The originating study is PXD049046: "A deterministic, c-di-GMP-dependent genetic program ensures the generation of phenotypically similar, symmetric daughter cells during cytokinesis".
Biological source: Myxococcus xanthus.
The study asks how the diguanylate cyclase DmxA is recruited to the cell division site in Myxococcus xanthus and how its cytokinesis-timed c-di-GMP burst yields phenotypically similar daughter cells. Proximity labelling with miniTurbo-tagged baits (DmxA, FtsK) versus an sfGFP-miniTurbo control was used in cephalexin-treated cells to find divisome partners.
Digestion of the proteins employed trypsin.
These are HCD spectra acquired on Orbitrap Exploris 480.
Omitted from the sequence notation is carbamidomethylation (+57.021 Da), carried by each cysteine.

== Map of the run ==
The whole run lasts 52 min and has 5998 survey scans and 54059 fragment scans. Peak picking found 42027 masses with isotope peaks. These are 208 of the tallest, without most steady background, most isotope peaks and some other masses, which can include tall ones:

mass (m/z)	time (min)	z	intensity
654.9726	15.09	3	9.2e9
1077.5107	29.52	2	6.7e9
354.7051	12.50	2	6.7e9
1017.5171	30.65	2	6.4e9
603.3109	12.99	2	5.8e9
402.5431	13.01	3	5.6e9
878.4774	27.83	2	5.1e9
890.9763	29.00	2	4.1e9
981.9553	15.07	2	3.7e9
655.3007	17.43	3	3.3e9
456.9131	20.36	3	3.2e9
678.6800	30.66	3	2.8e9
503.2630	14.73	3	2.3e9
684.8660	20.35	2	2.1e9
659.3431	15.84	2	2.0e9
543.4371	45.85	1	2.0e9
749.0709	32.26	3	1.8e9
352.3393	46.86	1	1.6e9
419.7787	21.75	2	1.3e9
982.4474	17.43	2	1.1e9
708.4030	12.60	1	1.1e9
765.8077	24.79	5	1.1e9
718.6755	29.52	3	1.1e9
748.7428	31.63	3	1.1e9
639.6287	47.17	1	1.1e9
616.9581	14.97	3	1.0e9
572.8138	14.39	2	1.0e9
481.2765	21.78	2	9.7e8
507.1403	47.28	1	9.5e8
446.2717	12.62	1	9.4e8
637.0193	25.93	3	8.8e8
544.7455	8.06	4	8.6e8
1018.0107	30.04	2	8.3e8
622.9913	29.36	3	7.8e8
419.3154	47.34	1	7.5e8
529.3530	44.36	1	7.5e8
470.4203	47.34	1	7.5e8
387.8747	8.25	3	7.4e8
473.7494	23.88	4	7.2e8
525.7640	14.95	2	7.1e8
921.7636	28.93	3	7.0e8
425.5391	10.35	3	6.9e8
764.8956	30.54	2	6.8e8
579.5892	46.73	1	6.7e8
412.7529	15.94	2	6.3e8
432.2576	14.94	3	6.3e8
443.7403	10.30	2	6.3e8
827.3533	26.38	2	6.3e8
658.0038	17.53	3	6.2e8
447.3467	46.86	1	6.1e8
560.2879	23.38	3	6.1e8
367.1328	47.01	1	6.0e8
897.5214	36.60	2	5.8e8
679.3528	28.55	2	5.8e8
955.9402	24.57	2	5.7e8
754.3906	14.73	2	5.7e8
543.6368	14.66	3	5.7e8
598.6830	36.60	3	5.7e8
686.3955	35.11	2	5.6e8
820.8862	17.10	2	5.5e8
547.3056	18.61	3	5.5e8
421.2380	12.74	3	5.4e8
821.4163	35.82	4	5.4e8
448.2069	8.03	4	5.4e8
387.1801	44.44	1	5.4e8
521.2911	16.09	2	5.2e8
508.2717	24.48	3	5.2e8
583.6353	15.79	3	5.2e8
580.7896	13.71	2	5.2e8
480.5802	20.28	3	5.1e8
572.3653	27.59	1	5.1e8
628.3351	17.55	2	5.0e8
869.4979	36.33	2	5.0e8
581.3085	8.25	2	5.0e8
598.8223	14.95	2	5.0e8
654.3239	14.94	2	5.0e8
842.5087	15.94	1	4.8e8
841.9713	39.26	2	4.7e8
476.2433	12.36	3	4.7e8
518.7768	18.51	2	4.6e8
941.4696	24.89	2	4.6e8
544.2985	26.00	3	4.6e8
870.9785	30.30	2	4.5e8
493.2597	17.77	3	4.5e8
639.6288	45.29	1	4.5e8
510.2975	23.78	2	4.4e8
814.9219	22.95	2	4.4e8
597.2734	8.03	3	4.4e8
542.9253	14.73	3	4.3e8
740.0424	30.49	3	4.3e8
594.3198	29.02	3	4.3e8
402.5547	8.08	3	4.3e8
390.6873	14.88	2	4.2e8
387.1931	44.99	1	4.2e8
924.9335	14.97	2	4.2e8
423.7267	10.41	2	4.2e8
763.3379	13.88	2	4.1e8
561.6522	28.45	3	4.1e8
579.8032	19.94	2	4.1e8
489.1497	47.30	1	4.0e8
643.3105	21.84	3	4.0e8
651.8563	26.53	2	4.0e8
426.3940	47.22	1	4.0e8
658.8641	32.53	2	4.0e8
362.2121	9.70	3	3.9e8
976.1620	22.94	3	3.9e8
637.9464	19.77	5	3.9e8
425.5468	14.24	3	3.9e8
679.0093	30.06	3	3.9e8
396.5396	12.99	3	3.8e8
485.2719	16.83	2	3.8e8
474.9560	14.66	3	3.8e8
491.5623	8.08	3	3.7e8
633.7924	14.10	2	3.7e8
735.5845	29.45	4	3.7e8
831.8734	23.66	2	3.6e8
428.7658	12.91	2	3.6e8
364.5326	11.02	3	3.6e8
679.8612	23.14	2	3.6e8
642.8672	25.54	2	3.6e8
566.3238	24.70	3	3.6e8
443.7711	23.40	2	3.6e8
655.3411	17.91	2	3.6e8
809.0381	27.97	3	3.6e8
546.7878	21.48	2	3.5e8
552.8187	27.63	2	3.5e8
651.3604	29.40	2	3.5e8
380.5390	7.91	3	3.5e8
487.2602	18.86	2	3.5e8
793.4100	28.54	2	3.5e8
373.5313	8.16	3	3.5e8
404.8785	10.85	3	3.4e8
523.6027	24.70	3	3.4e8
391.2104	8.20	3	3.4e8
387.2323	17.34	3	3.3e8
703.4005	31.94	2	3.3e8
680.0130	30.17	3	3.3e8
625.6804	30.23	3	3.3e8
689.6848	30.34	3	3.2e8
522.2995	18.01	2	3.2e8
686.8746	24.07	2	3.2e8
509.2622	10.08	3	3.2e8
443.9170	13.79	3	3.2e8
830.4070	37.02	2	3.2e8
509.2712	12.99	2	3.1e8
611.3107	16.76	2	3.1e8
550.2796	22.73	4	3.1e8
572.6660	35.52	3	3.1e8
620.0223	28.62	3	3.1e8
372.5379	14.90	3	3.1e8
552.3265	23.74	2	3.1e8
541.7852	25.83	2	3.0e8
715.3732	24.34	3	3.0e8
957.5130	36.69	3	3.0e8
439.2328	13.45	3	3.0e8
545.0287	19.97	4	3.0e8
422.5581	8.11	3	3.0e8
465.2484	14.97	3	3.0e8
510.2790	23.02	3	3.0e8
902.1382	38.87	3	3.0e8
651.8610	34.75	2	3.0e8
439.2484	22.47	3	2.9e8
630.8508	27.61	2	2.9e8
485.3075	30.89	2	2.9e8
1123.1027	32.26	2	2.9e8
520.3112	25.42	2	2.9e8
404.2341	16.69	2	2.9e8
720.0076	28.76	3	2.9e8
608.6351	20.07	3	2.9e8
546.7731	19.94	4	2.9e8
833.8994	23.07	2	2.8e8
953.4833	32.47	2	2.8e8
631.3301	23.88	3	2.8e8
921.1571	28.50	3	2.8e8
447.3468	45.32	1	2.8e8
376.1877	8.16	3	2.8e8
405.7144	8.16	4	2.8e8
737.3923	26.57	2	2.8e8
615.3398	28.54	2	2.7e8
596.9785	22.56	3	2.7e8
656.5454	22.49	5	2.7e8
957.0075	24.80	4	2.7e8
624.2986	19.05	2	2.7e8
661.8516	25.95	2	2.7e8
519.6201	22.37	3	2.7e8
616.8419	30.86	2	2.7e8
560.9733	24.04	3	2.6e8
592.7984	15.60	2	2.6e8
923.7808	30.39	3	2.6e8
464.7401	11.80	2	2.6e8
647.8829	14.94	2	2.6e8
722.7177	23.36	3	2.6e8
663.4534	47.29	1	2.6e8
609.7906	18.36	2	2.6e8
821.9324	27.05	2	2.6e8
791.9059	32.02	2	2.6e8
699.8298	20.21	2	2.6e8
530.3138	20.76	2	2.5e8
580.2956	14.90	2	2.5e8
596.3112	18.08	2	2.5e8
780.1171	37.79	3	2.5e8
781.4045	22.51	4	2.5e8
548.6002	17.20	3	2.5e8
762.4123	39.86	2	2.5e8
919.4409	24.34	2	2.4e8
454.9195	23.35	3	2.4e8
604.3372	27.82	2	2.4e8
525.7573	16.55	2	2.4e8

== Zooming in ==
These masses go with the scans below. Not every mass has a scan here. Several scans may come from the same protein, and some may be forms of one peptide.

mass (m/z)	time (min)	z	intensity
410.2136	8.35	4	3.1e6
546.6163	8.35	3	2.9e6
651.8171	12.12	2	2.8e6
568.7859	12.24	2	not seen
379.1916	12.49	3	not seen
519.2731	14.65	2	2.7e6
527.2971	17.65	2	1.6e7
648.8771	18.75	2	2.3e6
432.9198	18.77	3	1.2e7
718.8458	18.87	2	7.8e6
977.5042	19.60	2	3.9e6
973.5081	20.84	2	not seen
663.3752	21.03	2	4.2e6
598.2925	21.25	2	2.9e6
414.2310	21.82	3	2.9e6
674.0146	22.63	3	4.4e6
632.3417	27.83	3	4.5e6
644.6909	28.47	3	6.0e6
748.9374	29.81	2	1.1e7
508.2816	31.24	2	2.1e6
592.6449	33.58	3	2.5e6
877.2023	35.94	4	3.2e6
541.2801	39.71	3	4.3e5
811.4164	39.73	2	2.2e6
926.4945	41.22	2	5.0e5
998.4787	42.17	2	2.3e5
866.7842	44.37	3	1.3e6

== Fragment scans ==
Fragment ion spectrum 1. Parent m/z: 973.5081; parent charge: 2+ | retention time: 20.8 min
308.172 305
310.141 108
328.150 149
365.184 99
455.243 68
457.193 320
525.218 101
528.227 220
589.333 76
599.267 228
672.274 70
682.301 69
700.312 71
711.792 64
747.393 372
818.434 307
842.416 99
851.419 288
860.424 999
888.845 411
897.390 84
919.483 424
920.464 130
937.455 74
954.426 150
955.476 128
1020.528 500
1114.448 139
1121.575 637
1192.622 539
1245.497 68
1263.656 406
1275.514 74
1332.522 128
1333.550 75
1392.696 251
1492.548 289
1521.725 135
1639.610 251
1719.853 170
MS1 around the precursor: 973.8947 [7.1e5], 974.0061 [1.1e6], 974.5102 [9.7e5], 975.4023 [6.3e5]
Leading candidate: LLPTEEAATTTAGTTALER
Chance of being right: 99%
Source protein: Non-ribosomal peptide synthase MxcG (MXAN_3643, Q1D693)
Interpreted peaks: 310.141: internal PTE-H2O, 328.150: internal PTE, 457.193: internal PTEE, 528.227: internal PTEEA, 589.333: y5, 599.267: internal PTEEAA, 747.393: y7, 818.434: y8, 851.419: y17-H2O++, 860.424: y17++, 919.483: y9, 1020.528: y10, 1121.575: y11, 1192.622: y12, 1263.656: y13, 1392.696: y14, 1521.725: y15, 1719.853: y17

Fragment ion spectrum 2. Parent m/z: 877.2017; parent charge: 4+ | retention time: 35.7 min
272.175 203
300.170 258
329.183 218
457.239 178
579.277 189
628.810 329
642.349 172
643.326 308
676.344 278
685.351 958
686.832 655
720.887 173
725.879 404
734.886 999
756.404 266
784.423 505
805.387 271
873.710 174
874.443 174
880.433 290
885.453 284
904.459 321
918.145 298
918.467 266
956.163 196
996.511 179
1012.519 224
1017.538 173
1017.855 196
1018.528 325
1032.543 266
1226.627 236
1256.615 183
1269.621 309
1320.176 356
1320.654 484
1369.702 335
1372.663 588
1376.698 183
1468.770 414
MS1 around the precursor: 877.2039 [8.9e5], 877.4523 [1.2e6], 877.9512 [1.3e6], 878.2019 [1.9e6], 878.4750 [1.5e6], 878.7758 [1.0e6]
Leading candidate: none found

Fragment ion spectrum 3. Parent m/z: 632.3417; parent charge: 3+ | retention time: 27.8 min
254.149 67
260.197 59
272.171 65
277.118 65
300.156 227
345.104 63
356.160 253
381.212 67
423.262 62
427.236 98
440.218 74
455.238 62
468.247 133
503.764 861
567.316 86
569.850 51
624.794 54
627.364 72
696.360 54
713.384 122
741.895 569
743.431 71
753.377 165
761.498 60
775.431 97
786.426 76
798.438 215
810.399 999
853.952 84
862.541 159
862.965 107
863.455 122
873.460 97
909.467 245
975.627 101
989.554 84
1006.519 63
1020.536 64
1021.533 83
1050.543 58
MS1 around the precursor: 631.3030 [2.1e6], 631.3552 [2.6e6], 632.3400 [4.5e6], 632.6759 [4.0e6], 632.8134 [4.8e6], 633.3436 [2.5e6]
Leading candidate: GLELGGDDYLTKPIYIK
Chance of being right: 99%
Source protein: Response regulator (MXAN_2050, Q1DAP4)
Interpreted peaks: 260.197: y2, 300.156: b3, 345.104: internal GGDD, 423.262: y3, 569.850: y9++, 627.364: y10++, 713.384: y12++, 741.895: y13++, 761.498: y6, 798.438: y14++, 853.952: y15-H2O++, 862.541: y7, 862.965: y15++, 975.627: y8

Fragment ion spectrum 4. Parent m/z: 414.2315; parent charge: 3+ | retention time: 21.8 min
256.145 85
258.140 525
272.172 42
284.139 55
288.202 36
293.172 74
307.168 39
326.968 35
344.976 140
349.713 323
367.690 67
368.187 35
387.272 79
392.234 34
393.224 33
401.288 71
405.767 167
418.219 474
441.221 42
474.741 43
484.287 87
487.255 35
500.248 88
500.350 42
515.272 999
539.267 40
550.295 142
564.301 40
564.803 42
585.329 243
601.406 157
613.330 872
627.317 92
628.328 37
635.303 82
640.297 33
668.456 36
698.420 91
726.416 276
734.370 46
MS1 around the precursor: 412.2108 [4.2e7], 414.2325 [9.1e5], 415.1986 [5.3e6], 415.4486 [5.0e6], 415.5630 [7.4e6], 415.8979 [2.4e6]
Leading candidate: LVRDELPWGR
Chance of being right: 99%
Source protein: 3-oxoacyl-(Acyl-carrier-protein) reductase (MXAN_6909, Q1CX50)
Interpreted peaks: 256.145: internal PW-CO, 258.140: y4++, 284.139: internal PW, 307.168: b5++, 418.219: y3, 484.287: b4, 500.248: internal VRDE, 515.272: y4, 564.301: y9++, 564.803: y9++ isotope, 613.330: b5, 698.420: a6, 726.416: b6

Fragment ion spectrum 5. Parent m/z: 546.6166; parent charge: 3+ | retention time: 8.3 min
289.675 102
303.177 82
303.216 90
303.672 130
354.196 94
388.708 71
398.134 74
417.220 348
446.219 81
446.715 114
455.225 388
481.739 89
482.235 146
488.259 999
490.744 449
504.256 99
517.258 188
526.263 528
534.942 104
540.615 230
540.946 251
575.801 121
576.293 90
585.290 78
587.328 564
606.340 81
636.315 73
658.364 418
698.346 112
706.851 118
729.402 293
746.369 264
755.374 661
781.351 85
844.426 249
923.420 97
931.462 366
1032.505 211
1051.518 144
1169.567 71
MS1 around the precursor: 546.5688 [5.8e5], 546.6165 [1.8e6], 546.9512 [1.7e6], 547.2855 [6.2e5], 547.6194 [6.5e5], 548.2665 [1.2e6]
Leading candidate: KPAATHTSDAAVANAGR
Chance of being right: 99%
Source protein: Response regulator (MXAN_2050, Q1DAP4)
Interpreted peaks: 303.177: y3, 303.672: b6++, 354.196: b7++, 388.708: b8-H2O++, 417.220: y4, 446.219: b9-H2O++, 446.715: b9-NH3++, 455.225: b9++, 481.739: b10-H2O++, 482.235: b10-NH3++, 488.259: y5, 490.744: b10++, 517.258: b11-H2O++, 526.263: b11++, 540.615: prec-H2O+++, 540.946: prec-NH3+++, 575.801: b12++, 585.290: y12++, 587.328: y6, 606.340: b6, 658.364: y7, 706.851: y15++, 729.402: y8, 746.369: y16-H2O++, 755.374: y16++, 844.426: y9, 931.462: y10, 1032.505: y11, 1051.518: b11, 1169.567: y12

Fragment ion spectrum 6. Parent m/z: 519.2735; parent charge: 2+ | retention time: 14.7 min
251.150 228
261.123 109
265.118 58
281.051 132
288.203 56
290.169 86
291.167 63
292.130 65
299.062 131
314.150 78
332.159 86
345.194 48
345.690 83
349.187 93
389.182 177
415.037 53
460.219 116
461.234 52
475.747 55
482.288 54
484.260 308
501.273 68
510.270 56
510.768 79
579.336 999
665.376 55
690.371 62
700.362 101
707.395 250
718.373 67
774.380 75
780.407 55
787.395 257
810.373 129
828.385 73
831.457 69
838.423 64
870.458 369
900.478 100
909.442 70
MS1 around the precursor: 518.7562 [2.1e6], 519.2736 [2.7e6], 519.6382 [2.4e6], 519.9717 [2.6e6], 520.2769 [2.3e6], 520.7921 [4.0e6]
Leading candidate: HLSPADLER
Chance of being right: 90%
Source protein: Non-ribosomal peptide synthase MxcG (MXAN_3643, Q1D693)
Interpreted peaks: 251.150: b2, 510.270: prec-H2O++, 510.768: prec-NH3++, 700.362: y6, 787.395: y7, 900.478: y8

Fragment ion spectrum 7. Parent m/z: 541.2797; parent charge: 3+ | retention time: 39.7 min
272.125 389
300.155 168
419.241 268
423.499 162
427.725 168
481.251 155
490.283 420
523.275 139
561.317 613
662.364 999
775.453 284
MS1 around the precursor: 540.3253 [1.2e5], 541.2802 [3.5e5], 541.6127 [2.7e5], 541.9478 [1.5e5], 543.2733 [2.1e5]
Leading candidate: DGVIADFEITAAMLR
Chance of being right: 90%
Source protein: Cell shape-determining protein MreB (mreB, A0A7Y4M679)
Interpreted peaks: 272.125: b3, 300.155: internal IAD, 419.241: y3, 490.283: y4, 561.317: y5, 662.364: y6, 775.453: y7

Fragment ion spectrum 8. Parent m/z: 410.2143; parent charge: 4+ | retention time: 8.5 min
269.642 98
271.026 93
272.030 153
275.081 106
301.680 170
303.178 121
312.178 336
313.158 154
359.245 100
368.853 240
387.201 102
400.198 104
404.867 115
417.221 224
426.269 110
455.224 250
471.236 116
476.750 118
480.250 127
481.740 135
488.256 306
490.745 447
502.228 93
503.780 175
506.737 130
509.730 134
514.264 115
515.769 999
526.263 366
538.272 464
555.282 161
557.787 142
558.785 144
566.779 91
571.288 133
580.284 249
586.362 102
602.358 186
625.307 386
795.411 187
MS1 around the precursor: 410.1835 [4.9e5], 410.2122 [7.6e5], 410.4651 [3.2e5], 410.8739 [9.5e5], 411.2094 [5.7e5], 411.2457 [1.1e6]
Same neutral mass as scan 5, in a different charge state and at about the same time. Shared peaks include that scan's b9++, b10++, b11++, y3, y4 and y5.
Leading candidate: KPAATHTSDAAVANAGR
Chance of being right: 90%
Source protein: Response regulator (MXAN_2050, Q1DAP4)
Interpreted peaks: 303.178: y3, 400.198: y4-NH3, 417.221: y4, 455.224: b9++, 471.236: y5-NH3, 481.740: b10-H2O++, 488.256: y5, 490.745: b10++, 526.263: b11++

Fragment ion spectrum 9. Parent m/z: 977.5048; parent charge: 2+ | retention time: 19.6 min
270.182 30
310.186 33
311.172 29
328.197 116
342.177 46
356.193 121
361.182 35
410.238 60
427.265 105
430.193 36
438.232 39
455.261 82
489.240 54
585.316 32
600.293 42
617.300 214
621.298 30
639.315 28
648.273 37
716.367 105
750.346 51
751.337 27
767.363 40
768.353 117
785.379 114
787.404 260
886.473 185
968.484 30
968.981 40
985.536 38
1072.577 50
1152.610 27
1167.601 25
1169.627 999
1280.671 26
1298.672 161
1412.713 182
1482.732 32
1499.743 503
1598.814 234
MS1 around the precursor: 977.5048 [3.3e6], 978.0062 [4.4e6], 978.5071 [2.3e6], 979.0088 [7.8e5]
Leading candidate: GQGIVSNEPSVVAVQQDAR
Chance of being right: 99%
Source protein: Cell shape-determining protein MreB (mreB, A0A7Y4M679)
Interpreted peaks: 270.182: internal GIV, 328.197: a4, 356.193: b4, 361.182: y3, 427.265: a5, 430.193: internal VSNE, 438.232: b5-NH3, 455.261: b5, 489.240: y4, 585.316: y11++, 617.300: y5, 639.315: b7-NH3, 716.367: y6, 767.363: b8-H2O, 768.353: b8-NH3, 785.379: b8, 787.404: y7, 886.473: y8, 968.981: prec-NH3++, 985.536: y9, 1072.577: y10, 1152.610: y11-NH3, 1167.601: b12, 1169.627: y11, 1298.672: y12, 1412.713: y13, 1499.743: y14, 1598.814: y15

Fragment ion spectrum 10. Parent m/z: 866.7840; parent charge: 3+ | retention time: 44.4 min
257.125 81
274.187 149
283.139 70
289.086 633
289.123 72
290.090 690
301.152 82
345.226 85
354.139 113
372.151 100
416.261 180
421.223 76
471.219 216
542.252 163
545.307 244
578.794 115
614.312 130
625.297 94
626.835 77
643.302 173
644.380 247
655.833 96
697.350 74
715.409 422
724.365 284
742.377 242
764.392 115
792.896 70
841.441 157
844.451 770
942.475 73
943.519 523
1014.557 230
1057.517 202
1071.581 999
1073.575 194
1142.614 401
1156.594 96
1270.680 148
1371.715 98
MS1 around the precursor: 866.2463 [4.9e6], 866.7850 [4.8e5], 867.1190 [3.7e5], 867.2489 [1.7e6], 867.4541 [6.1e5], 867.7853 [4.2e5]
Leading candidate: AGGADVATVVTDVATQAGAVEAVEAAVR
Chance of being right: 99%
Source protein: 3-oxoacyl-(Acyl-carrier-protein) reductase (MXAN_6909, Q1CX50)
Interpreted peaks: 257.125: b4, 274.187: y2, 283.139: internal ATQ-H2O, 301.152: internal ATQ, 345.226: y3, 354.139: b5-H2O, 372.151: b5, 416.261: y4, 471.219: b6, 542.252: b7, 545.307: y5, 625.297: b8-H2O, 626.835: y13-H2O++, 643.302: b8, 644.380: y6, 715.409: y7, 724.365: b9-H2O, 742.377: b9, 841.441: b10, 844.451: y8, 943.519: y9, 1014.557: y10, 1057.517: b12, 1071.581: y11, 1142.614: y12, 1156.594: b13, 1270.680: y13, 1371.715: y14

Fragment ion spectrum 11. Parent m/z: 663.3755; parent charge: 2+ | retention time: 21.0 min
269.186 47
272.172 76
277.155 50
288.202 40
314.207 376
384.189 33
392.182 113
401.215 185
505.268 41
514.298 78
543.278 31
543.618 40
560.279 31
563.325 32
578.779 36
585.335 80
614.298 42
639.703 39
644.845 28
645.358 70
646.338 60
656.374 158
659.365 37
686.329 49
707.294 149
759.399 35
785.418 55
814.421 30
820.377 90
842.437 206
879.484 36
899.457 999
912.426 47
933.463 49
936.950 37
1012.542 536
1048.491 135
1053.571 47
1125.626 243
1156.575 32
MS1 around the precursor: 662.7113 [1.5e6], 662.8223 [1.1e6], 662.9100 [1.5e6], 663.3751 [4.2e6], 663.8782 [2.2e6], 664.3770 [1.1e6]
Leading candidate: TVIIGGEAALPER
Chance of being right: 99%
Source protein: Non-ribosomal peptide synthase MxcG (MXAN_3643, Q1D693)
Interpreted peaks: 314.207: b3, 384.189: y3-NH3, 401.215: y3, 514.298: y4, 585.335: y5, 656.374: y6, 785.418: y7, 842.437: y8, 899.457: y9, 1012.542: y10, 1125.626: y11

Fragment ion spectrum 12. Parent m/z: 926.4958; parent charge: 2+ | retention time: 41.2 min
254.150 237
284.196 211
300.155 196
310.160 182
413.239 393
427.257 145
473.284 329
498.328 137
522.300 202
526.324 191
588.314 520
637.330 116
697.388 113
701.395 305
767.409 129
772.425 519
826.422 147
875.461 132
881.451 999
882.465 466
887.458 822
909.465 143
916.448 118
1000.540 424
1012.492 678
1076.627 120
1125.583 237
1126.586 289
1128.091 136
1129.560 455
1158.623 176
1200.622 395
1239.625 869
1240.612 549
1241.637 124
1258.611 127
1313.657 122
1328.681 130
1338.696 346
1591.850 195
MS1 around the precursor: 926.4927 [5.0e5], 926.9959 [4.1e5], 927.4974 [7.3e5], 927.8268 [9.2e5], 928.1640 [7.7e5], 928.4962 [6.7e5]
Leading candidate: LFGPVVNIMPFDYALR
Chance of being right: 99%
Source protein: Non-ribosomal peptide synthase MxcG (MXAN_3643, Q1D693)
Interpreted peaks: 254.150: internal GPV, 522.300: y4, 637.330: y5, 881.451: y7, 1012.492: y8, 1125.583: y9, 1126.586: y9 isotope, 1239.625: y10, 1313.657: b12-NH3, 1338.696: y11, 1591.850: y14
Likely co-fragmented peptide: LAVELPIGSTLQETQAELDALDAQVR (3+), giving 284.196: b3, 413.239: b4, 473.284: y4, 526.324: b5, 588.314: y5, 701.395: y6, 887.458: y8, 1000.540: y9, 1200.622: y11, 1328.681: y12

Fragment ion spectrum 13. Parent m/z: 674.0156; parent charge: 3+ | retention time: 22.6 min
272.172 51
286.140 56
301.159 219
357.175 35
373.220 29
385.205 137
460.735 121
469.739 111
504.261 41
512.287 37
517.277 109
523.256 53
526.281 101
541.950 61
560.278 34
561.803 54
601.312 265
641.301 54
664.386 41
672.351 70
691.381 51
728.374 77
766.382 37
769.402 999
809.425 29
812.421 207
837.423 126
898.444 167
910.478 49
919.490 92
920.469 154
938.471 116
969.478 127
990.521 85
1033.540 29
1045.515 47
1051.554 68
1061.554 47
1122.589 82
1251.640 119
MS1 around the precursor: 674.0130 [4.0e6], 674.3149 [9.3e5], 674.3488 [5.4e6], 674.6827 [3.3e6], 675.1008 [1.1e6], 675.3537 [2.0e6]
Leading candidate: FTHGPTPVTLAEPAPMTPR
Chance of being right: 99%
Source protein: Non-ribosomal peptide synthase MxcG (MXAN_3643, Q1D693)
Interpreted peaks: 272.172: y2, 301.159: y5++, 373.220: y3, 385.205: y7++, 460.735: b9-H2O++, 469.739: b9++, 504.261: y4, 517.277: b10-H2O++, 526.281: b10++, 561.803: b11++, 601.312: y5, 641.301: b6, 672.351: y6, 769.402: y7, 809.425: y16-NH3++, 837.423: b8, 898.444: y8, 910.478: a9, 920.469: b9-H2O, 938.471: b9, 969.478: y9, 1033.540: b10-H2O, 1051.554: b10, 1122.589: b11, 1251.640: b12

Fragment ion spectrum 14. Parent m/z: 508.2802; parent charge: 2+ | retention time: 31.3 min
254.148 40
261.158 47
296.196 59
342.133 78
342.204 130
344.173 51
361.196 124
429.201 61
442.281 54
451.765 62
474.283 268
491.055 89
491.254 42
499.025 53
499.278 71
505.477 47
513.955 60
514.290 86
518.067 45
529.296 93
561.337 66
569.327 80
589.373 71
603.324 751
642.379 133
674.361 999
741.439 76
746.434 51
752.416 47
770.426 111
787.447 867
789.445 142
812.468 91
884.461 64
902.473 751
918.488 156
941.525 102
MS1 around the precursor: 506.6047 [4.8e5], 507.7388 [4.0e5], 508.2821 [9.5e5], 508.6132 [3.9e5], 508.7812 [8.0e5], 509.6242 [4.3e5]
Leading candidate: LDLAEIWR
Chance of being right: 99%
Source protein: Abortive phage resistance protein (BHS09_17760, A0AAE6KSY3)
Interpreted peaks: 342.204: b3, 344.173: y2-NH3, 361.196: y2, 429.201: internal DLAE, 474.283: y3, 499.278: prec-H2O++, 603.324: y4, 674.361: y5, 770.426: y6-NH3, 787.447: y6, 884.461: y7-H2O, 902.473: y7

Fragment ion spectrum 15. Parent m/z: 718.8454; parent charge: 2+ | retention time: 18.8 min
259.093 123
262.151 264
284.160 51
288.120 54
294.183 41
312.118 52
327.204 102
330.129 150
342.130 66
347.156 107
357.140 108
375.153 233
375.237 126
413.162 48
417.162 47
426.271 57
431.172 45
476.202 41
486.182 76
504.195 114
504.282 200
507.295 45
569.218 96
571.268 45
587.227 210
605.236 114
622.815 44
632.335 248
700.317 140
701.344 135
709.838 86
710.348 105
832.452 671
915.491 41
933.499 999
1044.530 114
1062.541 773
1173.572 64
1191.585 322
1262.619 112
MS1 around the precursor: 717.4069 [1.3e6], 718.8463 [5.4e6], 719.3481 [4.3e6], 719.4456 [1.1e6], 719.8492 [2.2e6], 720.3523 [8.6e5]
Leading candidate: SSAEETISQEISR
Chance of being right: 99%
Source protein: histidine kinase (MXAN_3606, Q1D6C9)
Interpreted peaks: 259.093: internal EE, 262.151: y2, 288.120: internal SAE, 312.118: internal AEE-H2O, 330.129: internal AEE, 347.156: a4, 357.140: b4-H2O, 375.153: b4, 375.237: y3, 417.162: internal SAEE, 486.182: b5-H2O, 504.195: b5, 504.282: y4, 587.227: b6-H2O, 605.236: b6, 622.815: y11-H2O++, 632.335: y5, 700.317: b7-H2O, 709.838: prec-H2O++, 832.452: y7, 915.491: y8-H2O, 933.499: y8, 1044.530: y9-H2O, 1062.541: y9, 1173.572: y10-H2O, 1191.585: y10, 1262.619: y11

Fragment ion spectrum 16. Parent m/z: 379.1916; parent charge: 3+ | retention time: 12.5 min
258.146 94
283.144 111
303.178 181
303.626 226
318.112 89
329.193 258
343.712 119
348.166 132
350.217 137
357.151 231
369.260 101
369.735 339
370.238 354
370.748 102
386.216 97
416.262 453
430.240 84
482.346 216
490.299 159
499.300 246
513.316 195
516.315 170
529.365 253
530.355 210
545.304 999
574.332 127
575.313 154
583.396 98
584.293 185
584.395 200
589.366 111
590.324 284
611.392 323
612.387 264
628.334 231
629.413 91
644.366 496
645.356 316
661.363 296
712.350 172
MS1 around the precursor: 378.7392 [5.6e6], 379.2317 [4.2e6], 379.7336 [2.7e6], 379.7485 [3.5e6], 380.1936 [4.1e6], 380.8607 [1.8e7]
Leading candidate: YFIQSAHNR
Chance of being right: 90%
Source protein: Cell shape-determining protein MreB (mreB, A0A7Y4M679)
Interpreted peaks: 283.144: a2, 348.166: y6-NH3++, 584.293: y5, 712.350: y6

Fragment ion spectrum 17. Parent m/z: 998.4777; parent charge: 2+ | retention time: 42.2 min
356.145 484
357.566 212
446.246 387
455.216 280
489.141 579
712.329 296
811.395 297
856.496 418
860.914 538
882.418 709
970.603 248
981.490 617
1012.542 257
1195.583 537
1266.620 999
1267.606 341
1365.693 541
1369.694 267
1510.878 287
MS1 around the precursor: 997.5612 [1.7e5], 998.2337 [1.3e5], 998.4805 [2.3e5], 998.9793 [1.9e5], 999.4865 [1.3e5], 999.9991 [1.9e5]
Leading candidate: FGAPEEVADVVAFLCSER
Chance of being right: 90%
Source protein: 3-oxoacyl-(Acyl-carrier-protein) reductase (MXAN_6909, Q1CX50)
Interpreted peaks: 356.145: internal PEE, 455.216: internal PEEV, 712.329: b7-H2O, 860.914: y15++, 882.418: y7, 981.490: y8, 1195.583: y10, 1266.620: y11, 1365.693: y12

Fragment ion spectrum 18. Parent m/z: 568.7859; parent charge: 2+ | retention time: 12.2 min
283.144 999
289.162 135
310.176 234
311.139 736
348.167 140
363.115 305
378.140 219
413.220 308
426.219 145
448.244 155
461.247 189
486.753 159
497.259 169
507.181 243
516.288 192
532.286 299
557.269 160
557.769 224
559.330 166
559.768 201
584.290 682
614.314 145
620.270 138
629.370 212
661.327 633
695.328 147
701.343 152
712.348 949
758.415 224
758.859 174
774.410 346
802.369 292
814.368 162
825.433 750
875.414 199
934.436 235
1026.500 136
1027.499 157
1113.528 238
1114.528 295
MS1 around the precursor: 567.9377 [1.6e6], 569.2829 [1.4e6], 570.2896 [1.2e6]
Leading candidate: YFIQSAHNR isolated at M+1
Chance of being right: 99%
Source protein: Cell shape-determining protein MreB (mreB, A0A7Y4M679)
Interpreted peaks: 283.144: a2, 289.162: y2, 311.139: b2, 348.167: y6-NH3++, 413.220: y7++, 426.219: y3, 486.753: y8++, 497.259: y4, 559.768: prec-NH3++, 584.290: y5, 695.328: y6-NH3, 712.348: y6, 825.433: y7

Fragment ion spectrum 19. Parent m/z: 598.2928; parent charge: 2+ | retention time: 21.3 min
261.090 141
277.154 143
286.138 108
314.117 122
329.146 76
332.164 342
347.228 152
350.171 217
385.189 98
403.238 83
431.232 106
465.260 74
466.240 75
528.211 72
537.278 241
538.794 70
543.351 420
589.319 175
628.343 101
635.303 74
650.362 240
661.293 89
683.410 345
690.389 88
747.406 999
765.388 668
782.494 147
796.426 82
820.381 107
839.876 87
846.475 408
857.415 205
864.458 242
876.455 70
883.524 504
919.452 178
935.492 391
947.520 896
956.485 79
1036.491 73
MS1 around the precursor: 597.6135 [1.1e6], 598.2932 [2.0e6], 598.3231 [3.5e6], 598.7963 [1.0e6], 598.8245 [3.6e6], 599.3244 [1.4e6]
Leading candidate: EMAVDLAQYR
Chance of being right: 99%
Source protein: 3-oxoacyl-(Acyl-carrier-protein) reductase (MXAN_6909, Q1CX50)
Interpreted peaks: 261.090: b2, 286.138: internal AVD, 314.117: b3-H2O, 466.240: y3, 528.211: b5-H2O, 537.278: y4, 650.362: y5, 765.388: y6, 864.458: y7, 935.492: y8
Likely co-fragmented peptide: TFTVGM(+15.99)PVTVK (2+), giving 347.228: y3, 350.171: b3, 543.351: y5, 690.389: y6, 747.406: y7, 846.475: y8, 947.520: y9

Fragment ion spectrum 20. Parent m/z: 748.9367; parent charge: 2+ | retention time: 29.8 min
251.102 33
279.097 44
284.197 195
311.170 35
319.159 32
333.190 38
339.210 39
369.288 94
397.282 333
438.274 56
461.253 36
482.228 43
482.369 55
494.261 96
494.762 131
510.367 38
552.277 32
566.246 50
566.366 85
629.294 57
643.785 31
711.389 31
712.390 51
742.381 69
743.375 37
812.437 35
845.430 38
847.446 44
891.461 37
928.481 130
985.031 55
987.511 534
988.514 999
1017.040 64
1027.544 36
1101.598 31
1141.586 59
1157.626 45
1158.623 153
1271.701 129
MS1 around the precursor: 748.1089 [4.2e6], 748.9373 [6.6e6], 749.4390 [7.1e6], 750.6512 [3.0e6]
Leading candidate: IIIGIPSGITEVER
Chance of being right: 60%
Source protein: Cell shape-determining protein MreB (mreB, A0A7Y4M679), if the peptide is right
Interpreted peaks: 284.197: internal IIG, 369.288: a4, 397.282: b4, 482.369: a5, 494.261: y9++, 510.367: b5, 987.511: y9, 1157.626: y11

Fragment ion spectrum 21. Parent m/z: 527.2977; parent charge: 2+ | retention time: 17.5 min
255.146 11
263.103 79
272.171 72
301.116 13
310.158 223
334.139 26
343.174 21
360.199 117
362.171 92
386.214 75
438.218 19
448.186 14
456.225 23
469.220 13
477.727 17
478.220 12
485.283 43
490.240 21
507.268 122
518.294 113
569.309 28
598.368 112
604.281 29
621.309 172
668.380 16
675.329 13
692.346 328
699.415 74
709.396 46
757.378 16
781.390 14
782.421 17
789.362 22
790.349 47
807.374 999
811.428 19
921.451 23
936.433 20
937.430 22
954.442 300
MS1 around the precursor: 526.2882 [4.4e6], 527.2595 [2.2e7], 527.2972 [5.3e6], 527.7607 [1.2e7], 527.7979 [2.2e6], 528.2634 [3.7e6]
Leading candidate: K(+226.08)TLVNPR
Chance of being right: 90%
Source protein: Cell shape-determining protein MreB (mreB, A0A7Y4M679)
Interpreted peaks: 255.146: y2-NH3, 272.171: y2, 386.214: y3, 438.218: b2-H2O, 456.225: b2, 485.283: y4, 518.294: prec-H2O++, 569.309: b3, 598.368: y5, 668.380: b4, 699.415: y6, 782.421: b5

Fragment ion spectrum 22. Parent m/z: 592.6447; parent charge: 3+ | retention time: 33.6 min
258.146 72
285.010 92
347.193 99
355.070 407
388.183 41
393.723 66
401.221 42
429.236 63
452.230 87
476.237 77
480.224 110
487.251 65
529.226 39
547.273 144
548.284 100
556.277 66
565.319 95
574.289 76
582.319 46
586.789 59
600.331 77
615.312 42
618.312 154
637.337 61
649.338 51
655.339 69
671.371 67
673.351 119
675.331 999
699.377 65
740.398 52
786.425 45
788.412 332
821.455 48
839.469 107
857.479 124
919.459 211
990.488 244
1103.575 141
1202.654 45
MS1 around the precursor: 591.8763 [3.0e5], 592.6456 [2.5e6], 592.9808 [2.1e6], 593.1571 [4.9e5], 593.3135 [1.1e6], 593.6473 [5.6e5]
Leading candidate: SVASTQVLAMIGAAEAEK
Chance of being right: 99%
Source protein: histidine kinase (MXAN_3606, Q1D6C9)
Interpreted peaks: 258.146: b3, 347.193: y3, 388.183: internal ASTQ, 476.237: y4, 547.273: y5, 556.277: b6-H2O, 574.289: b6, 618.312: y6, 655.339: b7-H2O, 673.351: b7, 675.331: y7, 786.425: b8, 788.412: y8, 839.469: b9-H2O, 857.479: b9, 919.459: y9, 990.488: y10, 1103.575: y11, 1202.654: y12

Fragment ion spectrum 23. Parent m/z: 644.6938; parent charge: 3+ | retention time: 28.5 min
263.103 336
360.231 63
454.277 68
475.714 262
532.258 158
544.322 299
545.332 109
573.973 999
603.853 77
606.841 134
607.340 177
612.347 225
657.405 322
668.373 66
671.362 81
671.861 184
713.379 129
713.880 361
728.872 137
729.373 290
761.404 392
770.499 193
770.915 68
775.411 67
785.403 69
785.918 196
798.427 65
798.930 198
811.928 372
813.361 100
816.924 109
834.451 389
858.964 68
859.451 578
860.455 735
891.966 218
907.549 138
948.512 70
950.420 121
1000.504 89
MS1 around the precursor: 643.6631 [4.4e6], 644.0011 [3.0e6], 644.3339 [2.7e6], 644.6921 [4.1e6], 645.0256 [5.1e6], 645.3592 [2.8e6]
Leading candidate: IVPTGEEGELHLLGGALAR
Chance of being right: 90%
Source protein: Non-ribosomal peptide synthase MxcG (MXAN_3643, Q1D693)
Interpreted peaks: 454.277: y9++, 544.322: y6, 573.973: y17+++, 603.853: y12++, 657.405: y7, 668.373: y13++, 761.404: y15++, 811.928: y16++, 860.455: y17++, 907.549: y9

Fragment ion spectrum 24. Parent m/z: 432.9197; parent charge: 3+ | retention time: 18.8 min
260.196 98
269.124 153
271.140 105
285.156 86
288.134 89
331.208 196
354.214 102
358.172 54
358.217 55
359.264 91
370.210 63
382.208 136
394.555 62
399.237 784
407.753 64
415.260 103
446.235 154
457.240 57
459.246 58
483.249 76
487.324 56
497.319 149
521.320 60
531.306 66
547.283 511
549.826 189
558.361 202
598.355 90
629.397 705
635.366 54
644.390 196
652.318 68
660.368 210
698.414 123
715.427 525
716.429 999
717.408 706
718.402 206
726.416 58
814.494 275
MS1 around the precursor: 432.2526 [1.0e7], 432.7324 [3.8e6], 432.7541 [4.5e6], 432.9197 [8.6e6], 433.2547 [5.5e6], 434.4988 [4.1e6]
Leading candidate: TPGNIVAIRPMK
Chance of being right: 99%
Source protein: Cell shape-determining protein MreB (mreB, A0A7Y4M679)
Interpreted peaks: 269.124: internal PGN, 285.156: internal GNI, 358.217: y6++, 382.208: internal PGNI, 399.237: y7-NH3++, 407.753: y7++, 483.249: b5, 521.320: y9++, 531.306: y4, 549.826: y10++, 598.355: y11++, 644.390: y5, 715.427: y6, 814.494: y7
Likely co-fragmented peptide: FSAAQVLK (2+), giving 260.196: y2, 359.264: y3, 487.324: y4, 558.361: y5, 629.397: y6, 716.429: y7

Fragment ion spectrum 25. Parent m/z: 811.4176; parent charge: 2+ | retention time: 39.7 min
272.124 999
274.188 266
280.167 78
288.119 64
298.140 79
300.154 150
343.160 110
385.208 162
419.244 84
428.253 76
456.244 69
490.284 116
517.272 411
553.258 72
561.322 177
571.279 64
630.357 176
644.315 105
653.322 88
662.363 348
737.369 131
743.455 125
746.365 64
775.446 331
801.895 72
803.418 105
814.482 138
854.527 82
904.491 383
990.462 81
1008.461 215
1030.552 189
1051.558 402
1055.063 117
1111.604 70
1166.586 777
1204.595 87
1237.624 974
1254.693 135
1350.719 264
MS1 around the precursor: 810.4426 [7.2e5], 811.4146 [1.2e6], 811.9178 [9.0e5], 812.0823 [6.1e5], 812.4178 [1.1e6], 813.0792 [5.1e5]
The same neutral mass as scan 7, at another charge and at about the same time. Recurring here: that scan's b3, y3, y4, y5, y6 and y7.
Leading candidate: DGVIADFEITAAMLR
Chance of being right: 99%
Source protein: Cell shape-determining protein MreB (mreB, A0A7Y4M679)
Interpreted peaks: 272.124: b3, 300.154: internal IAD, 385.208: b4, 419.244: y3, 428.253: a5, 456.244: b5, 490.284: y4, 517.272: y9-H2O++, 553.258: b6-H2O, 561.322: y5, 571.279: b6, 662.363: y6, 775.446: y7, 904.491: y8, 1051.558: y9, 1166.586: y10, 1237.624: y11, 1350.719: y12
Likely co-fragmented peptide: EGDDLHLDLPVTVSEALLGADVR (3+), giving 274.188: y2, 630.357: y6, 814.482: y8, 1008.461: b9, 1030.552: y10

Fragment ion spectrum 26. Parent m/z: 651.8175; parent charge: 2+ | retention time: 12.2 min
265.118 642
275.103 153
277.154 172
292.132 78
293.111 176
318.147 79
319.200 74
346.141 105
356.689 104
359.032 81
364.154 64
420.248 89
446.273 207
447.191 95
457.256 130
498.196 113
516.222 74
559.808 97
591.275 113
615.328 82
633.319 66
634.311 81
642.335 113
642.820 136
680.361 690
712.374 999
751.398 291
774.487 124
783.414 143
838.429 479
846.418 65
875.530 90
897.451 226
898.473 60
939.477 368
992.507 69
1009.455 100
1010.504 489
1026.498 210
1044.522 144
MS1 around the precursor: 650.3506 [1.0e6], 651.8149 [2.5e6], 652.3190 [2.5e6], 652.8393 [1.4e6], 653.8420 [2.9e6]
Leading candidate: EYATSAPYTTAK
Chance of being right: 90%
Source protein: 3-oxoacyl-(Acyl-carrier-protein) reductase (MXAN_6909, Q1CX50)
Interpreted peaks: 265.118: a2, 275.103: b2-H2O, 293.111: b2, 319.200: y3, 346.141: b3-H2O, 364.154: b3, 420.248: y4, 447.191: b4-H2O, 642.820: prec-H2O++, 680.361: y6, 751.398: y7, 838.429: y8, 939.477: y9, 992.507: y10-H2O, 1010.504: y10
Likely co-fragmented peptide: YLENAPSAPANR (2+), giving 277.154: b2, 591.275: b5, 712.374: y7, 783.414: y8, 897.451: y9, 1026.498: y10

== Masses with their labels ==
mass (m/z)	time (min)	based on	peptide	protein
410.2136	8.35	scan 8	KPAATHTSDAAVANAGR	Response regulator (Q1DAP4)
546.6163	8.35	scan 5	KPAATHTSDAAVANAGR	Response regulator (Q1DAP4)
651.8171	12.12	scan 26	EYATSAPYTTAK	3-oxoacyl-(Acyl-carrier-protein) reductase (Q1CX50)
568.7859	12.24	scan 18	YFIQSAHNR isolated at M+1	mreB
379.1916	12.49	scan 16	YFIQSAHNR	mreB
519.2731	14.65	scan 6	HLSPADLER	Non-ribosomal peptide synthase MxcG (Q1D693)
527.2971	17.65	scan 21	K(+226.08)TLVNPR	mreB
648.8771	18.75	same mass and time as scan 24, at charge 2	TPGNIVAIRPMK	mreB
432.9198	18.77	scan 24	TPGNIVAIRPMK	mreB
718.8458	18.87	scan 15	SSAEETISQEISR	histidine kinase (Q1D6C9)
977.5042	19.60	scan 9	GQGIVSNEPSVVAVQQDAR	mreB
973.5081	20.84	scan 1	LLPTEEAATTTAGTTALER	Non-ribosomal peptide synthase MxcG (Q1D693)
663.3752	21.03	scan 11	TVIIGGEAALPER	Non-ribosomal peptide synthase MxcG (Q1D693)
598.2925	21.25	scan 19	EMAVDLAQYR	3-oxoacyl-(Acyl-carrier-protein) reductase (Q1CX50)
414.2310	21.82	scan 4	LVRDELPWGR	3-oxoacyl-(Acyl-carrier-protein) reductase (Q1CX50)
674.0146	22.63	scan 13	FTHGPTPVTLAEPAPMTPR	Non-ribosomal peptide synthase MxcG (Q1D693)
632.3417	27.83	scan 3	GLELGGDDYLTKPIYIK	Response regulator (Q1DAP4)
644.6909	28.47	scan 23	IVPTGEEGELHLLGGALAR	Non-ribosomal peptide synthase MxcG (Q1D693)
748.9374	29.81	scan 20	IIIGIPSGITEVER (uncertain)	mreB, if the peptide is right
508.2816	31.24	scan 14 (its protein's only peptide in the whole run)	LDLAEIWR	Abortive phage resistance protein (A0AAE6KSY3) (rests on one peptide)
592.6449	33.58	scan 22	SVASTQVLAMIGAAEAEK	histidine kinase (Q1D6C9)
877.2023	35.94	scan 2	unlabelled	-
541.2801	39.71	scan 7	DGVIADFEITAAMLR	mreB
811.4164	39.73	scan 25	DGVIADFEITAAMLR	mreB
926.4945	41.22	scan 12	LFGPVVNIMPFDYALR	Non-ribosomal peptide synthase MxcG (Q1D693)
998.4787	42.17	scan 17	FGAPEEVADVVAFLCSER	3-oxoacyl-(Acyl-carrier-protein) reductase (Q1CX50)
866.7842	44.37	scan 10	AGGADVATVVTDVATQAGAVEAVEAAVR	3-oxoacyl-(Acyl-carrier-protein) reductase (Q1CX50)

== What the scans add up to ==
- Scans 1, 6, 11, 12, 13 and 23: 6 peptides of Non-ribosomal peptide synthase MxcG (MXAN_3643, Q1D693). These scans cover residues 210-228, 235-243, 351-366, 720-732, 797-815 and 959-977 of its 1454 residues.
- Scans 3, 5 and 8: 2 peptides of Response regulator (MXAN_2050, Q1DAP4). These scans cover residues 95-111 and 676-692 of its 927 residues.
- Scans 4, 10, 17, 19 and 26: 5 peptides of 3-oxoacyl-(Acyl-carrier-protein) reductase (MXAN_6909, Q1CX50). These scans cover residues 53-80, 149-160, 169-178 and 210-237 of its 256 residues.
- Scans 7, 9, 16, 18, 21, 24 and 25: 5 peptides of Cell shape-determining protein MreB (mreB, A0A7Y4M679). These scans cover residues 28-46 and 65-107 of its 344 residues. Scan 20 may belong here too.
- Scans 15 and 22: 2 peptides of histidine kinase (MXAN_3606, Q1D6C9). These scans cover residues 462-492 of its 716 residues.